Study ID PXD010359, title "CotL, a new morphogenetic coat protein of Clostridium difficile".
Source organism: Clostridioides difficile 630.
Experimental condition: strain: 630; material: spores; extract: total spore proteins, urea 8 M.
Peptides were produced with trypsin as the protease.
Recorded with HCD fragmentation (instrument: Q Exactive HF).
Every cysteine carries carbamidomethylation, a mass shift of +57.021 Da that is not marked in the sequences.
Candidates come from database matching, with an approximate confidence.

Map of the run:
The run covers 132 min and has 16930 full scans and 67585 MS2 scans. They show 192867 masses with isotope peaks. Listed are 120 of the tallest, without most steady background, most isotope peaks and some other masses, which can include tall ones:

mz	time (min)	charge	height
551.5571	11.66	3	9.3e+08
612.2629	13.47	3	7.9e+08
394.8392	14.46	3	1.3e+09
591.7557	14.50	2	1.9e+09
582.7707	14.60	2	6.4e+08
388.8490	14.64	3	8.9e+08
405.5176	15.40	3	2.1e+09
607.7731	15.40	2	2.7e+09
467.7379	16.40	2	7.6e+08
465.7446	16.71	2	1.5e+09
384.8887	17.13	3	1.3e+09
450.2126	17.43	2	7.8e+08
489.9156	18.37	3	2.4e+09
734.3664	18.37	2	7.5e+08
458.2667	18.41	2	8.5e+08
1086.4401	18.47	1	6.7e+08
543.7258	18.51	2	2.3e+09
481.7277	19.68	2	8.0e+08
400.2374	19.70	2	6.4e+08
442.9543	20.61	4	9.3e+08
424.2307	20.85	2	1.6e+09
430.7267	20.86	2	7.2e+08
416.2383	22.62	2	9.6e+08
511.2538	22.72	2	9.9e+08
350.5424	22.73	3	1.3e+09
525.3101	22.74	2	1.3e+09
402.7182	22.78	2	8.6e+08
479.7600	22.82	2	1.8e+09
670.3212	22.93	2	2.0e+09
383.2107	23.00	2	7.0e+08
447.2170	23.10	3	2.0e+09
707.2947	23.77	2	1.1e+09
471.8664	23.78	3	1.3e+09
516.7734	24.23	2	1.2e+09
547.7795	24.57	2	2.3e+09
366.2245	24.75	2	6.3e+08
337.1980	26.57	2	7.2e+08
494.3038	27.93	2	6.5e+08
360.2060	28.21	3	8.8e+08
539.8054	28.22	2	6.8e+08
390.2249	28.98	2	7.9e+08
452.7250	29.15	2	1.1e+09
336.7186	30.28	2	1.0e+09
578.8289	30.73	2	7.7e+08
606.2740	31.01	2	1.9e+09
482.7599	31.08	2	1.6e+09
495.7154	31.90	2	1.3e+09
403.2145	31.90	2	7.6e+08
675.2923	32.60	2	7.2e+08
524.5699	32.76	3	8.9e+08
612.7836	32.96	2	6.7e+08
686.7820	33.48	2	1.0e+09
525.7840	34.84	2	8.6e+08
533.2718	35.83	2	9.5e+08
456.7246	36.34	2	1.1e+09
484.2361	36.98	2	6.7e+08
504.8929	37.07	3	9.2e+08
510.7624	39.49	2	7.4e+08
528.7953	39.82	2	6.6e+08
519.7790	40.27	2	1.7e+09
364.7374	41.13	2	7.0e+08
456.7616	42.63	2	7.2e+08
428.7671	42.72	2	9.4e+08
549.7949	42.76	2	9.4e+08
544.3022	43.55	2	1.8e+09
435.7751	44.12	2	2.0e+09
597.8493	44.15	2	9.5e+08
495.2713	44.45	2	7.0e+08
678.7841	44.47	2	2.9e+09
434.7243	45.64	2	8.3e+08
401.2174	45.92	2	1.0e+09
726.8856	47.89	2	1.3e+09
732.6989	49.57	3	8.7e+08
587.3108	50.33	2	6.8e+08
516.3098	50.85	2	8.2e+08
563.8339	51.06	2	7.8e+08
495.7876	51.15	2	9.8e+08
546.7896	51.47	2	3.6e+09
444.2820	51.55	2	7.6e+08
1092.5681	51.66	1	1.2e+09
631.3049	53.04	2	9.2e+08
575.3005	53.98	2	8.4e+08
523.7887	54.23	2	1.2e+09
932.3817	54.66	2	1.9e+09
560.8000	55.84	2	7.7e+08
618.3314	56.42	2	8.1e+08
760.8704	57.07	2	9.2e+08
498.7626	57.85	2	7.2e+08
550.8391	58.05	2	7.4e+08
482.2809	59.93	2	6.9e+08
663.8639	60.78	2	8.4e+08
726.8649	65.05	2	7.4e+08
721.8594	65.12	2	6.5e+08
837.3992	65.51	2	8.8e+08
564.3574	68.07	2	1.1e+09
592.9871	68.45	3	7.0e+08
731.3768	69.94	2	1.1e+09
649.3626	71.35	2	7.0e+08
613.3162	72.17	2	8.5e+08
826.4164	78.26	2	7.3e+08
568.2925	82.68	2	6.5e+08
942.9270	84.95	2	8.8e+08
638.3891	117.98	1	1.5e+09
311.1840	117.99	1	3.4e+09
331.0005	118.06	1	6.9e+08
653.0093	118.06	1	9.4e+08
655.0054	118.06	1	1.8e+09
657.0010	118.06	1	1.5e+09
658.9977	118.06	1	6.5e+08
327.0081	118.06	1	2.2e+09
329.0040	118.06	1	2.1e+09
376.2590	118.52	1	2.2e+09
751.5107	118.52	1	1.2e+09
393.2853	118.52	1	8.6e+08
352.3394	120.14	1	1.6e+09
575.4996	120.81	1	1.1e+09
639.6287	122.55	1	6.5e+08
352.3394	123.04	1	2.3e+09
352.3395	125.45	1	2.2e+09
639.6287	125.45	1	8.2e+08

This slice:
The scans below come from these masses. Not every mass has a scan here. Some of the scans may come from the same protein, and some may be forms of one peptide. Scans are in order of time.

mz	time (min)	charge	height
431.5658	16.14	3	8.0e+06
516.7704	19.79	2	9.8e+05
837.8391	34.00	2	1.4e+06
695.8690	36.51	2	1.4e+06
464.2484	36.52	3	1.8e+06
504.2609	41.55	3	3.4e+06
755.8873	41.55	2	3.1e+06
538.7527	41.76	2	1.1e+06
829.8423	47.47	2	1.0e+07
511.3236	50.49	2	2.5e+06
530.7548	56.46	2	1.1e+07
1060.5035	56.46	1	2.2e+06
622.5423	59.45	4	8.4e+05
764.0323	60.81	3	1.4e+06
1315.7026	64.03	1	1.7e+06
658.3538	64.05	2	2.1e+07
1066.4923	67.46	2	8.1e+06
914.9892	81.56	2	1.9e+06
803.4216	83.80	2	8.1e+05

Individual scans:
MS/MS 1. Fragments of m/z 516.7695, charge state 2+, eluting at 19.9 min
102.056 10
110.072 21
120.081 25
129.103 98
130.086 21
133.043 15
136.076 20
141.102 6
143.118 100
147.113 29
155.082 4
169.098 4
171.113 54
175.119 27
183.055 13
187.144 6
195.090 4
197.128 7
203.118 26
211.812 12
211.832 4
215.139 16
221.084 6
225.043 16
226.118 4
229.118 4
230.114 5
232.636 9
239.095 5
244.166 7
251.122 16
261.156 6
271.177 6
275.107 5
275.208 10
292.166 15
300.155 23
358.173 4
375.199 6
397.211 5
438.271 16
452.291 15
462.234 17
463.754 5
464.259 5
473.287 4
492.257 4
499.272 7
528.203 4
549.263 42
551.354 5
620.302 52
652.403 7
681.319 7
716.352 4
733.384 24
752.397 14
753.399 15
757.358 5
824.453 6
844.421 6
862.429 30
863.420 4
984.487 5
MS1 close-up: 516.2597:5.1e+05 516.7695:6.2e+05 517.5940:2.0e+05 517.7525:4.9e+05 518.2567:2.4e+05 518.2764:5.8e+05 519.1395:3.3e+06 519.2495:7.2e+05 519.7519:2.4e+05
Candidates, best first:
* AVELASSNNK (99%)
From: Ferrous iron transport protein B (feoB1, Q18BZ8)
Labelled peaks: 102.056 = imm(E); 129.103 = y1-H2O; 130.086 = y1-NH3; 143.118 = a2; 147.113 = y1; 171.113 = b2; 229.118 = internal VE; 261.156 = y2; 300.155 = b3; 358.173 = y3-NH3; 375.199 = y3; 462.234 = y4; 549.263 = y5; 620.302 = y6; 716.352 = y7-NH3; 733.384 = y7; 844.421 = y8-H2O; 862.429 = y8
Looks chimeric with: APGHTVCGDTIYKK, 3+, precursor 516.26. Ions: 169.098 = b2; 226.118 = b3; 275.208 = y2; 438.271 = y3; 551.354 = y4; 652.403 = y5; 824.453 = y7; 984.487 = y8

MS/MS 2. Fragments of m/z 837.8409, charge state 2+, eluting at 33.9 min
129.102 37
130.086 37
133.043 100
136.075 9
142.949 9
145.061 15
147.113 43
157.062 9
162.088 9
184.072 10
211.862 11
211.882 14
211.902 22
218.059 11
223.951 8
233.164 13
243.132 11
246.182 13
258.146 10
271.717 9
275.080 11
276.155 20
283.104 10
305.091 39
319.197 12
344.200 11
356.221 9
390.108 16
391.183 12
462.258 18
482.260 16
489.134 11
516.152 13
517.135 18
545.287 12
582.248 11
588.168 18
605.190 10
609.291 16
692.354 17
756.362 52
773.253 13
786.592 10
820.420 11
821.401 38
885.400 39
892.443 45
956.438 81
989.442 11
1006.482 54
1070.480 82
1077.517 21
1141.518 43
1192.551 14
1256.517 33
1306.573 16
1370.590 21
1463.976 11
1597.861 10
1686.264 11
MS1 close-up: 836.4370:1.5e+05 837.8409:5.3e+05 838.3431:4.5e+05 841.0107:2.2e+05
Candidates, best first:
* SGCNDANAEFM[+15.9949]SEVK (99%)
From: M18 family aminopeptidase (CD630_10720, Q18AS5)
Labelled peaks: 129.102 = y1-H2O; 130.086 = y1-NH3; 133.043 = imm(C(cam)); 145.061 = b2; 147.113 = y1; 218.059 = internal GC; 246.182 = y2; 275.080 = internal CN; 305.091 = b3; 390.108 = internal CND; 462.258 = y4; 516.152 = b5-H2O; 517.135 = b5-NH3; 588.168 = b6-NH3; 605.190 = b6; 609.291 = y5; 756.362 = y6; 773.253 = b8-NH3; 821.401 = y7-CH4SO; 885.400 = y7; 892.443 = y8-CH4SO; 956.438 = y8; 1006.482 = y9-CH4SO; 1070.480 = y9; 1077.517 = y10-CH4SO; 1141.518 = y10; 1192.551 = y11-CH4SO; 1370.590 = y12

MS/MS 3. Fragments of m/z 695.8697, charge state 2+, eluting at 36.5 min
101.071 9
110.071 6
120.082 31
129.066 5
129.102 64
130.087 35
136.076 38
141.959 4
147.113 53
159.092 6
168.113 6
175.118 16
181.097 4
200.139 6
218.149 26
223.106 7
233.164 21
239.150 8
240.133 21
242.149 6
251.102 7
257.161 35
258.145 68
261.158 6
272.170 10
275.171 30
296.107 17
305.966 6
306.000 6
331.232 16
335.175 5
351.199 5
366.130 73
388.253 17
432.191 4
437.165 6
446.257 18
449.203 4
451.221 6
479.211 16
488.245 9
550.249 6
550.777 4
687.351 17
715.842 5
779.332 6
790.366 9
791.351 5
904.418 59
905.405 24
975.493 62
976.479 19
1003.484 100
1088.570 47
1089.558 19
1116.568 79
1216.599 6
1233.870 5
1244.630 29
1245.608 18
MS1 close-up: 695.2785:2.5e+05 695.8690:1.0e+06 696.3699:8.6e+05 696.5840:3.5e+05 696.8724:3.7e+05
Candidates, best first:
* LFERDENVIQK (99%)
From: Ferrous iron transport protein B (feoB1, Q18BZ8)
Labelled peaks: 101.071 = imm(Q); 120.082 = imm(F); 129.102 = y1-H2O; 130.087 = y1-NH3; 147.113 = y1; 233.164 = a2; 242.149 = internal IQ; 257.161 = y2-H2O; 258.145 = y2-NH3; 261.158 = b2; 275.171 = y2; 388.253 = y3; 687.351 = parent-NH3^2; 790.366 = b6; 904.418 = b7; 975.493 = a8; 1003.484 = b8; 1088.570 = a9; 1116.568 = b9; 1244.630 = b10

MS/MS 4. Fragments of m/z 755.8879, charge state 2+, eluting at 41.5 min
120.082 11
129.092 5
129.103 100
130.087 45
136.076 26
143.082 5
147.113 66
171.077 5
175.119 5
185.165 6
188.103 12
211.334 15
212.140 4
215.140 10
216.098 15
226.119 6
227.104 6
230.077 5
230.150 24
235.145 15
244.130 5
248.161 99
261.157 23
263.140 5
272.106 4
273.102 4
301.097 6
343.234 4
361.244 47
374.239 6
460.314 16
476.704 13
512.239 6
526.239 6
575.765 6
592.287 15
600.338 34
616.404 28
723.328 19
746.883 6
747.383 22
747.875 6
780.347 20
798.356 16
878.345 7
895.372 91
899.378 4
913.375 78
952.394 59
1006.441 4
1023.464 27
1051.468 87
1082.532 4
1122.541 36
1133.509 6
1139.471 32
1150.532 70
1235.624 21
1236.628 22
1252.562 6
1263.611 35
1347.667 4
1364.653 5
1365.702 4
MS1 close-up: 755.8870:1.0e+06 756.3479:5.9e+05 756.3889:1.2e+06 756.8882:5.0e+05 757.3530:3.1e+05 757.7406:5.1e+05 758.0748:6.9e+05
Candidates, best first:
* RNSAYMGN[+0.9840]GVVLTK (99%)
From: M18 family aminopeptidase (CD630_10720, Q18AS5)
Labelled peaks: 129.103 = y1-H2O; 130.087 = y1-NH3; 136.076 = imm(Y); 147.113 = y1; 215.140 = internal LT; 230.077 = internal GN[+0.9840]G; 230.150 = y2-H2O; 248.161 = y2; 343.234 = y3-H2O; 361.244 = y3; 460.314 = y4; 476.704 = b9^2; 526.239 = b10^2; 575.765 = b11^2; 592.287 = b5; 616.404 = y6; 723.328 = b6; 746.883 = parent-H2O^2; 747.383 = parent-NH3^2; 780.347 = b7; 878.345 = b8-NH3; 895.372 = b8; 952.394 = b9; 1023.464 = a10; 1051.468 = b10; 1122.541 = a11; 1133.509 = b11-NH3; 1150.532 = b11; 1235.624 = a12; 1236.628 = a12+i; 1263.611 = b12; 1364.653 = b13

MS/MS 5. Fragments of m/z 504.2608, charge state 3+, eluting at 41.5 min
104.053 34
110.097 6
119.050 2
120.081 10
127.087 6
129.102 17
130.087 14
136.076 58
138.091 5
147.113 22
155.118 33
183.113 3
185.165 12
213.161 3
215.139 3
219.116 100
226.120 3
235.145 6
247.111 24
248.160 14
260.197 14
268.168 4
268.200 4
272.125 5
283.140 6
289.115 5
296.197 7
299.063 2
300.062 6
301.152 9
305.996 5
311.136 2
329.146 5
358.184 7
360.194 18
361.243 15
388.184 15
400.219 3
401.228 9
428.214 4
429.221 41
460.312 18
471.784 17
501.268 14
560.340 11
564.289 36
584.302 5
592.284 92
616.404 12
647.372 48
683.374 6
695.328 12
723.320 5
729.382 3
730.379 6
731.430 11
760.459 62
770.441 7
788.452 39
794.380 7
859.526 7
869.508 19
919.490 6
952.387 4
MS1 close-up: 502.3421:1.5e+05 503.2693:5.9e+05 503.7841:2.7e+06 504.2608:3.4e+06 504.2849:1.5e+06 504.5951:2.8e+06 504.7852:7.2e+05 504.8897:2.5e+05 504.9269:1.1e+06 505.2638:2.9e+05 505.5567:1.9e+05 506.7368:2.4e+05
The same neutral mass as scan 4, in a different charge state and at about the same time. Recurring here: scan 4's b5, b6, b9, y1, y2, y3, y4 and y6.
Candidates, best first:
* RNSAYMGN[+0.9840]GVVLTK (99%)
From: M18 family aminopeptidase (CD630_10720, Q18AS5)
Labelled peaks: 104.053 = imm(M); 129.102 = y1-H2O; 130.087 = y1-NH3; 136.076 = imm(Y); 147.113 = y1; 248.160 = y2; 272.125 = internal N[+0.9840]GV; 329.146 = internal GN[+0.9840]GV; 358.184 = b3; 361.243 = y3; 401.228 = a4; 429.221 = b4; 460.312 = y4; 564.289 = a5; 592.284 = b5; 616.404 = y6; 695.328 = a6; 723.320 = b6; 731.430 = y7; 770.441 = y8-H2O; 788.452 = y8; 919.490 = y9; 952.387 = b9

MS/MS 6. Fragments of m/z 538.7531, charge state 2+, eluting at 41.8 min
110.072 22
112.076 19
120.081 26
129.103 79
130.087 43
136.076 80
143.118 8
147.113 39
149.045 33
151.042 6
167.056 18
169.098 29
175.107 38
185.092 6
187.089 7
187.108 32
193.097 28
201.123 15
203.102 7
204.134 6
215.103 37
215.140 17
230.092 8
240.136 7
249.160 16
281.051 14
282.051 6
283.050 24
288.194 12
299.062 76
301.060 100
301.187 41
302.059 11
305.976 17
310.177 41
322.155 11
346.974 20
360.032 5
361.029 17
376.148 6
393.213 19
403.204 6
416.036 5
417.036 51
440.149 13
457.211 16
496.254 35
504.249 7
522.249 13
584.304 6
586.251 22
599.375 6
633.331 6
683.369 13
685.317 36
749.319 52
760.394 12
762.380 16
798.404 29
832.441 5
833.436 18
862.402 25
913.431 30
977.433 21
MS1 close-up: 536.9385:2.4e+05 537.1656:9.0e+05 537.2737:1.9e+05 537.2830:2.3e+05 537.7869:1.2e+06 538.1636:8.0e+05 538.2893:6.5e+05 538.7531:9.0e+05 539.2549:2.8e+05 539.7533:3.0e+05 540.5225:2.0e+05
Candidates, best first:
* VDIYEM[+15.9949]YK (99%)
From: M18 family aminopeptidase (CD630_10720, Q18AS5)
Labelled peaks: 129.103 = y1-H2O; 130.087 = y1-NH3; 136.076 = imm(Y); 147.113 = y1; 187.108 = a2; 215.103 = b2; 310.177 = y2; 393.213 = y3-CH4SO; 440.149 = internal YEM[+15.9949]; 457.211 = y3; 586.251 = y4; 685.317 = y5-CH4SO; 749.319 = y5; 798.404 = y6-CH4SO; 862.402 = y6; 913.431 = y7-CH4SO; 977.433 = y7

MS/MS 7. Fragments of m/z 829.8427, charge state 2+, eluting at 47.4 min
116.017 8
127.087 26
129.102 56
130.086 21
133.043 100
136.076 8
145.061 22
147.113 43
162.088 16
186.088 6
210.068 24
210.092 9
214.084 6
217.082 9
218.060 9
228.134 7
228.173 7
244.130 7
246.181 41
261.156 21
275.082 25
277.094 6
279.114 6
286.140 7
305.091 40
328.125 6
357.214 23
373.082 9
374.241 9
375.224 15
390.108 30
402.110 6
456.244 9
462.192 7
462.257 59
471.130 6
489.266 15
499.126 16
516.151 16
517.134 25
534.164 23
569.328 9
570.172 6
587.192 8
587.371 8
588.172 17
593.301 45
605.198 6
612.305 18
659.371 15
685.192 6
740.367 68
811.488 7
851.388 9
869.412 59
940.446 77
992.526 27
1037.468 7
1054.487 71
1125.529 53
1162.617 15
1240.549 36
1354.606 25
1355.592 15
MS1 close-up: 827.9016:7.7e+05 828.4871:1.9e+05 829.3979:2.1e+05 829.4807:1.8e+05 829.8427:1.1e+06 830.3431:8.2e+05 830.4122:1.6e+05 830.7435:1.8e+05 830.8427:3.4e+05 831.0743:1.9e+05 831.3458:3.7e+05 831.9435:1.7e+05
Compared with scan 2, the neutral mass is about 16.00 Da lighter. Shared peaks include scan 2's b2, b3, b6, y1, y2 and y4. Moved by the same mass: scan 2's y5 to 593.301, y6 to 740.367, y7 to 869.412, y8 to 940.446, y9 to 1054.487.
Candidates, best first:
* SGCNDANAEFMSEVK (99%)
From: M18 family aminopeptidase (CD630_10720, Q18AS5)
Labelled peaks: 129.102 = y1-H2O; 130.086 = y1-NH3; 133.043 = imm(C(cam)); 145.061 = b2; 147.113 = y1; 186.088 = internal AN; 217.082 = internal SE; 218.060 = internal GC; 228.173 = y2-H2O; 246.181 = y2; 275.082 = internal CN; 277.094 = a3; 279.114 = internal FM; 305.091 = b3; 357.214 = y3-H2O; 375.224 = y3; 390.108 = internal CND; 402.110 = b4-NH3; 462.257 = y4; 516.151 = b5-H2O; 517.134 = b5-NH3; 534.164 = b5; 587.192 = b6-H2O; 588.172 = b6-NH3; 593.301 = y5; 605.198 = b6; 740.367 = y6; 851.388 = y7-H2O; 869.412 = y7; 940.446 = y8; 1037.468 = y9-NH3; 1054.487 = y9; 1125.529 = y10; 1240.549 = y11; 1354.606 = y12

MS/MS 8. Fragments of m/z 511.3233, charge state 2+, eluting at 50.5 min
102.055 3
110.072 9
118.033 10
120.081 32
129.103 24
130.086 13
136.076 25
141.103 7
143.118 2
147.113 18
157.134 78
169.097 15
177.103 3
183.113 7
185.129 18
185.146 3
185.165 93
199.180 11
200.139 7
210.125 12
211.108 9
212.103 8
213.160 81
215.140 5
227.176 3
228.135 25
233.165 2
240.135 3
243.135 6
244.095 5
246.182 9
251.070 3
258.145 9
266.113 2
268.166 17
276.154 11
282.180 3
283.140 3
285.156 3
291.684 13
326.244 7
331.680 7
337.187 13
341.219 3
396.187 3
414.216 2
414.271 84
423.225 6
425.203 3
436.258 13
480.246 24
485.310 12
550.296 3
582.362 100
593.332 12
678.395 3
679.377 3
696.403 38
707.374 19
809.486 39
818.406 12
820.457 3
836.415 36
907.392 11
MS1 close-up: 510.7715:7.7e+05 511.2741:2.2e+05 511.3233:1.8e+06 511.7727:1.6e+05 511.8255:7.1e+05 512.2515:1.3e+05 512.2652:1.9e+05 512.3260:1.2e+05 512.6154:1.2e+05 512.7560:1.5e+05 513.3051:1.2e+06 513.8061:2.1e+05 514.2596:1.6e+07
Candidates, best first:
* VLLNPAPAVK (99%)
From: Ribokinase (rbsK, Q18D39)
Labelled peaks: 129.103 = y1-H2O; 130.086 = y1-NH3; 141.103 = internal PA-CO; 147.113 = y1; 169.097 = internal PA; 185.165 = a2; 199.180 = internal LL-CO; 200.139 = internal LN-CO; 212.103 = internal NP; 213.160 = b2; 227.176 = internal LL; 228.135 = internal LN; 240.135 = internal APA; 246.182 = y2; 268.166 = internal PAV; 283.140 = internal NPA; 291.684 = y6^2; 326.244 = b3; 337.187 = internal PAPA; 341.219 = internal LLN; 414.271 = y4; 436.258 = internal PAPAV; 485.310 = y5; 582.362 = y6; 679.377 = y7-NH3; 696.403 = y7; 809.486 = y8
Looks chimeric with: ALENLGFEK, 2+, precursor 510.77. Ions: 185.129 = b2; 276.154 = y2; 423.225 = y3; 480.246 = y4; 593.332 = y5; 707.374 = y6; 836.415 = y7

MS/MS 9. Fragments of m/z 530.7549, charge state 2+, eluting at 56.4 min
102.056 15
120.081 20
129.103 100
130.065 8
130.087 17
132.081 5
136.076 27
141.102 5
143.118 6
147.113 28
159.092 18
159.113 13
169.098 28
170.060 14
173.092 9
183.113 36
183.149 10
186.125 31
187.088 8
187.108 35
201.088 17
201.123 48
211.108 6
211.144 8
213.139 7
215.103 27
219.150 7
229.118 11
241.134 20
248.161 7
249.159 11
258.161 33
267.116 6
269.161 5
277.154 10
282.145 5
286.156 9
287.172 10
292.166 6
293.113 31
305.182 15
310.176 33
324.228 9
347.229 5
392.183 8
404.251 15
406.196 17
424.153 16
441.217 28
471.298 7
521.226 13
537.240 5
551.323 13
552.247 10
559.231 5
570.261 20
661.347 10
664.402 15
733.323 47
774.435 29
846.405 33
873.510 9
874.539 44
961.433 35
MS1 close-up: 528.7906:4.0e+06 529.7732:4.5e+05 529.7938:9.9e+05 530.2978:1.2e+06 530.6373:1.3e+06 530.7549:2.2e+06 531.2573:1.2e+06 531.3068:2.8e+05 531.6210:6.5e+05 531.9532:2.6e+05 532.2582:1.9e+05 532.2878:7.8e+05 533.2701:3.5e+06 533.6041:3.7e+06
Compared with scan 6, the neutral mass is about 16.00 Da lighter. The peaks in common include scan 6's b2, y1 and y2. Shifted by that mass: that scan's y3 to 441.217, y4 to 570.261, y5 to 733.323, y6 to 846.405, y7 to 961.433.
Candidates, best first:
* VDIYEMYK (99%)
From: M18 family aminopeptidase (CD630_10720, Q18AS5)
Labelled peaks: 102.056 = imm(E); 129.103 = y1-H2O; 130.087 = y1-NH3; 136.076 = imm(Y); 147.113 = y1; 187.108 = a2; 215.103 = b2; 292.166 = y2-H2O; 310.176 = y2; 392.183 = internal DIY; 406.196 = internal IYE; 424.153 = internal YEM; 441.217 = y3; 521.226 = internal DIYE; 537.240 = internal IYEM; 552.247 = y4-H2O; 570.261 = y4; 733.323 = y5; 846.405 = y6; 961.433 = y7

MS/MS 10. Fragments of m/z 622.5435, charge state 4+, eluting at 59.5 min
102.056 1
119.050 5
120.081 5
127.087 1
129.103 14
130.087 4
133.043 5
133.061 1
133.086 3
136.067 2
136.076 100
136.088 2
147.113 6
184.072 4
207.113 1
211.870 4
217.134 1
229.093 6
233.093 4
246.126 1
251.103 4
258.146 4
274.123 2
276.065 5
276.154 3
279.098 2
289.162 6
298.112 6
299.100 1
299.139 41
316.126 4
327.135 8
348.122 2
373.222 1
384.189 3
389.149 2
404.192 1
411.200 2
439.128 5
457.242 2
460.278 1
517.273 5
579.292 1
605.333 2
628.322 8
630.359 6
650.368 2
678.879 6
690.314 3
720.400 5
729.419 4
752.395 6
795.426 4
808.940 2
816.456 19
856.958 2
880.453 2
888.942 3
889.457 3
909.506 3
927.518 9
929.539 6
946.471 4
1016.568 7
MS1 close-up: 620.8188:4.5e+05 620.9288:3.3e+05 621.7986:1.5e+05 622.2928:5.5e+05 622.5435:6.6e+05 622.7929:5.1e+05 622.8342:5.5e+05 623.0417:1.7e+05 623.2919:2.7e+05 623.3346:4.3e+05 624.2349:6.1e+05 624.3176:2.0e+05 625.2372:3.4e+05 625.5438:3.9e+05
Candidates, best first: no peptide assigned

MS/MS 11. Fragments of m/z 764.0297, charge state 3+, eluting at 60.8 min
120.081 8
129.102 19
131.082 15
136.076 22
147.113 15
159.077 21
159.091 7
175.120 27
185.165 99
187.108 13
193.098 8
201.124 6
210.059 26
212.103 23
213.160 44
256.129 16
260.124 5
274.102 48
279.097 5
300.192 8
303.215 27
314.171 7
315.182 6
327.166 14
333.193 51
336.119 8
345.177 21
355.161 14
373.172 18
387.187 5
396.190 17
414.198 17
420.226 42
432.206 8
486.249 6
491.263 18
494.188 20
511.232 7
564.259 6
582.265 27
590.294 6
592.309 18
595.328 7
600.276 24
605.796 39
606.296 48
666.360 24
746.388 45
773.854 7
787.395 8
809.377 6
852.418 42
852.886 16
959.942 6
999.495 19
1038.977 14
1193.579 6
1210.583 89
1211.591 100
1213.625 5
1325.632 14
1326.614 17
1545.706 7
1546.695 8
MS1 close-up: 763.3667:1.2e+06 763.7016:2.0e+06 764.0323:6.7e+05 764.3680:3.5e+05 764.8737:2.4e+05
Candidates, best first:
* VLSADVSAGYDPN[+0.9840]FGEAYEKR via the M+1 peak (90%)
From: M18 family aminopeptidase (CD630_10720, Q18AS5)
Labelled peaks: 120.081 = imm(F); 131.082 = internal SA-CO; 136.076 = imm(Y); 159.077 = internal SA; 175.120 = y1; 185.165 = a2; 187.108 = internal VS; 201.124 = internal LS; 213.160 = b2; 300.192 = b3; 303.215 = y2; 336.119 = internal GYD; 373.172 = internal SADV; 486.249 = b5; 595.328 = y4; 606.296 = y10^2; 666.360 = y5; 773.854 = y13^2; 809.377 = y14^2; 852.418 = y7; 852.886 = y15^2; 959.942 = y17^2; 999.495 = y8; 1038.977 = y19^2; 1193.579 = y10-H2O; 1211.591 = y10; 1326.614 = y11; 1546.695 = y13

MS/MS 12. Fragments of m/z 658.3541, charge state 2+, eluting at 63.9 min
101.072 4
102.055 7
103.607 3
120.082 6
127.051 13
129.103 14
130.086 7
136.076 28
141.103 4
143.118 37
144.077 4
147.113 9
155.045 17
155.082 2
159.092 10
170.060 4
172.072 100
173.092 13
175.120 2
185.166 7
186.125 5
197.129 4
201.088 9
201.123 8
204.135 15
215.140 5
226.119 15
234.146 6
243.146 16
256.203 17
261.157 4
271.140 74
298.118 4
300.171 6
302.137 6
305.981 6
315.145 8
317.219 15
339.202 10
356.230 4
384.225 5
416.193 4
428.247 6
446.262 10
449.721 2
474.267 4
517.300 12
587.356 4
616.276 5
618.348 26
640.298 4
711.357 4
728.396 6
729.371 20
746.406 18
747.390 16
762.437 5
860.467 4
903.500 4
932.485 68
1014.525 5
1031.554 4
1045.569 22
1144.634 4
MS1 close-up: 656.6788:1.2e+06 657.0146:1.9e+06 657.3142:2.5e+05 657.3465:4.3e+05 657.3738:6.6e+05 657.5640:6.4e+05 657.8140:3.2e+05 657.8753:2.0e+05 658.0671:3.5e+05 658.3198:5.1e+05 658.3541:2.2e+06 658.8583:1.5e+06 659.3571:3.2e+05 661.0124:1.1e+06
Candidates, best first:
* GNVIWQTAELGK (99%)
From: M18 family aminopeptidase (CD630_10720, Q18AS5)
Labelled peaks: 101.072 = imm(Q); 102.055 = imm(E); 129.103 = y1-H2O; 130.086 = y1-NH3; 144.077 = a2; 147.113 = y1; 155.045 = b2-NH3; 155.082 = internal TA-H2O; 159.092 = imm(W); 172.072 = b2; 173.092 = internal TA; 186.125 = y2-H2O; 201.088 = internal AE; 204.135 = y2; 243.146 = a3; 271.140 = b3; 300.171 = internal IW; 302.137 = internal TAE; 315.145 = internal WQ; 317.219 = y3; 356.230 = a4; 384.225 = b4; 416.193 = internal WQT; 428.247 = y4-H2O; 446.262 = y4; 517.300 = y5; 618.348 = y6; 728.396 = y7-H2O; 746.406 = y7; 932.485 = y8; 1045.569 = y9; 1144.634 = y10

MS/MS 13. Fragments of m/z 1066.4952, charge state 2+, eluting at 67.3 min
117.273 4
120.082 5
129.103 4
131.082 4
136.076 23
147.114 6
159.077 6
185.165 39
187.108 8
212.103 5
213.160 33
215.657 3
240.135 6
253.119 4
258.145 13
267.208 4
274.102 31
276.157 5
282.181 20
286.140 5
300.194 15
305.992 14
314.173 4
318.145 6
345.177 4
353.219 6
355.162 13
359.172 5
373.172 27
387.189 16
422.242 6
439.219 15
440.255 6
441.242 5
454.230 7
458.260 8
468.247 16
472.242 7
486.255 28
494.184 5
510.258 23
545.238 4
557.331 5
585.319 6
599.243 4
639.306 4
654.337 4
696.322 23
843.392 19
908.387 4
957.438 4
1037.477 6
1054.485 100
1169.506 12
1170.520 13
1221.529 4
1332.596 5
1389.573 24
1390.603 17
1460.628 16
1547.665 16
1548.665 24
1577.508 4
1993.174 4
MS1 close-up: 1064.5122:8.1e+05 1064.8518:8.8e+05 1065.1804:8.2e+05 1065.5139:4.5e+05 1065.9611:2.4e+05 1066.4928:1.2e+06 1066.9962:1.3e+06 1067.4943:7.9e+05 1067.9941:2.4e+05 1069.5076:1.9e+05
Candidates, best first:
* VLSADVSAGYDPNFGEAYEK (99%)
From: M18 family aminopeptidase (CD630_10720, Q18AS5)
Labelled peaks: 120.082 = imm(F); 129.103 = y1-H2O; 131.082 = internal SA-CO; 136.076 = imm(Y); 147.114 = y1; 159.077 = internal SA; 185.165 = a2; 187.108 = internal VS; 212.103 = internal PN; 213.160 = b2; 258.145 = y2-H2O; 274.102 = internal SAD; 276.157 = y2; 282.181 = b3-H2O; 286.140 = internal ADV; 300.194 = b3; 353.219 = b4-H2O; 359.172 = internal PNF; 373.172 = internal SADV; 387.189 = internal LSAD; 439.219 = y3; 458.260 = a5; 468.247 = b5-H2O; 486.255 = b5; 510.258 = y4; 545.238 = internal PNFGE; 557.331 = a6; 585.319 = b6; 639.306 = y5; 654.337 = b7-H2O; 696.322 = y6; 843.392 = y7; 908.387 = y17-NH3^2; 957.438 = y8; 1037.477 = y9-NH3; 1054.485 = y9; 1169.506 = y10; 1170.520 = y10+i; 1332.596 = y11; 1389.573 = y12; 1460.628 = y13; 1547.665 = y14; 1548.665 = y14+i

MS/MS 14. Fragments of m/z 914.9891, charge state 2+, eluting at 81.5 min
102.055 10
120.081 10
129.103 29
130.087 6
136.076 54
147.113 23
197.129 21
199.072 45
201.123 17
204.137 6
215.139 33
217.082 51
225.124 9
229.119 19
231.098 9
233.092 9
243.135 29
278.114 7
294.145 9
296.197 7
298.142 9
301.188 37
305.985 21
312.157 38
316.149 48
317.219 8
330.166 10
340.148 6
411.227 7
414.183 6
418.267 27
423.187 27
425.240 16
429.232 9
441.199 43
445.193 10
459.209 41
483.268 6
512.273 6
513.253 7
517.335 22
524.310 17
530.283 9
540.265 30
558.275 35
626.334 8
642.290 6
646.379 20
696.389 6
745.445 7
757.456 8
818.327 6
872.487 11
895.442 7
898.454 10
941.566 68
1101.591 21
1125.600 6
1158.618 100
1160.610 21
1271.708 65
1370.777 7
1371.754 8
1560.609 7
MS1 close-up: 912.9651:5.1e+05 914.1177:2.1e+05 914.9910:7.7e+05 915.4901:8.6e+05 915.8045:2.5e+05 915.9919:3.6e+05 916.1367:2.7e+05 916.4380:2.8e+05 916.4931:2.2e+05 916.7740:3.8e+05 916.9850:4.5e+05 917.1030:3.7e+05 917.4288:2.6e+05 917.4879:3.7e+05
Candidates, best first:
* ELSEVIGCPVVEVTAVK (99%)
From: Ferrous iron transport protein B (feoB1, Q18BZ8)
Labelled peaks: 102.055 = a1; 129.103 = y1-H2O; 130.087 = y1-NH3; 147.113 = y1; 197.129 = internal PV; 199.072 = internal SE-H2O; 201.123 = internal LS; 215.139 = a2; 217.082 = internal SE; 225.124 = b2-H2O; 229.119 = internal EV; 243.135 = b2; 296.197 = internal PVV; 298.142 = internal SEV-H2O; 312.157 = b3-H2O; 316.149 = internal SEV; 317.219 = y3; 330.166 = b3; 414.183 = internal GCPV; 418.267 = y4; 425.240 = internal PVVE; 429.232 = internal LSEV; 441.199 = b4-H2O; 459.209 = b4; 517.335 = y5; 524.310 = internal PVVEV; 530.283 = a5; 540.265 = b5-H2O; 558.275 = b5; 646.379 = y6; 745.445 = y7; 941.566 = y9; 1101.591 = y10; 1158.618 = y11; 1271.708 = y12; 1370.777 = y13

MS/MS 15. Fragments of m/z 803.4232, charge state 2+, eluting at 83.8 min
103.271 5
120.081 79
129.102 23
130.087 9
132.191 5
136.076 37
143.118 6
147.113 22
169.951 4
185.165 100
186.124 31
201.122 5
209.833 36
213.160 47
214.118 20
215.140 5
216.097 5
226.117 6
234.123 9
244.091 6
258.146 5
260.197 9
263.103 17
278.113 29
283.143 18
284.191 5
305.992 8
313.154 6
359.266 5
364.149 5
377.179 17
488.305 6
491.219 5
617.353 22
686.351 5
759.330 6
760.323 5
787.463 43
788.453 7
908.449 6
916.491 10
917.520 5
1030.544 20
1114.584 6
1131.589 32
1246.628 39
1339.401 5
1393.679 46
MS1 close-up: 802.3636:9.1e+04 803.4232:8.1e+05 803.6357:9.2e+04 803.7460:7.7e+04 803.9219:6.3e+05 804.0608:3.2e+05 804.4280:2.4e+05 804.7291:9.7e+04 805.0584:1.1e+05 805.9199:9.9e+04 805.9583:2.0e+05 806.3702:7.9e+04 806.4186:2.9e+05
Candidates, best first:
* IVFDTNEGIEEVLK (99%)
From: Ribokinase (rbsK, Q18D39)
Labelled peaks: 120.081 = imm(F); 129.102 = y1-H2O; 130.087 = y1-NH3; 147.113 = y1; 185.165 = a2; 213.160 = b2; 216.097 = internal TN; 244.091 = internal NE; 260.197 = y2; 263.103 = internal FD; 359.266 = y3; 364.149 = internal FDT; 488.305 = y4; 617.353 = y5; 787.463 = y7; 916.491 = y8; 1030.544 = y9; 1131.589 = y10; 1246.628 = y11; 1393.679 = y12

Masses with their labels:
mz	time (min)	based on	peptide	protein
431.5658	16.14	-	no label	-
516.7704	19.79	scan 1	AVELASSNNK	feoB1
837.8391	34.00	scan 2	SGCNDANAEFM[+15.9949]SEVK	M18 family aminopeptidase (Q18AS5)
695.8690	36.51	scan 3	LFERDENVIQK	feoB1
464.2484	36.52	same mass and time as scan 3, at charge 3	LFERDENVIQK	feoB1
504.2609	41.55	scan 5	RNSAYMGN[+0.9840]GVVLTK	M18 family aminopeptidase (Q18AS5)
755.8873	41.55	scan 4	RNSAYMGN[+0.9840]GVVLTK	M18 family aminopeptidase (Q18AS5)
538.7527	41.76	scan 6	VDIYEM[+15.9949]YK	M18 family aminopeptidase (Q18AS5)
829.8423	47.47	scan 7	SGCNDANAEFMSEVK	M18 family aminopeptidase (Q18AS5)
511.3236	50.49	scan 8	VLLNPAPAVK	rbsK
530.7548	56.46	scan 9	VDIYEMYK	M18 family aminopeptidase (Q18AS5)
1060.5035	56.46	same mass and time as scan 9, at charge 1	VDIYEMYK	M18 family aminopeptidase (Q18AS5)
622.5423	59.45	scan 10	no label	-
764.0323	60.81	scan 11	VLSADVSAGYDPN[+0.9840]FGEAYEKR via the M+1 peak	M18 family aminopeptidase (Q18AS5)
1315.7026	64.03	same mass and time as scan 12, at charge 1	GNVIWQTAELGK	M18 family aminopeptidase (Q18AS5)
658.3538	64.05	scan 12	GNVIWQTAELGK	M18 family aminopeptidase (Q18AS5)
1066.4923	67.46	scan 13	VLSADVSAGYDPNFGEAYEK	M18 family aminopeptidase (Q18AS5)
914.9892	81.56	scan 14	ELSEVIGCPVVEVTAVK	feoB1
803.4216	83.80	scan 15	IVFDTNEGIEEVLK	rbsK

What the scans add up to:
- Scans 1, 3 and 14: 3 peptides of Ferrous iron transport protein B (feoB1, Q18BZ8). These scans cover residues 130-146, 157-166 and 206-216 of its 718 residues.
- Scans 2, 4, 5, 6, 7, 9, 11, 12 and 13: 6 peptides of M18 family aminopeptidase (CD630_10720, Q18AS5). These scans cover residues 335-368, 376-390, 396-407 and 447-454 of its 464 residues.
- Scans 8 and 15: 2 peptides of Ribokinase (rbsK, Q18D39). These scans cover residues 159-168 and 189-202 of its 296 residues.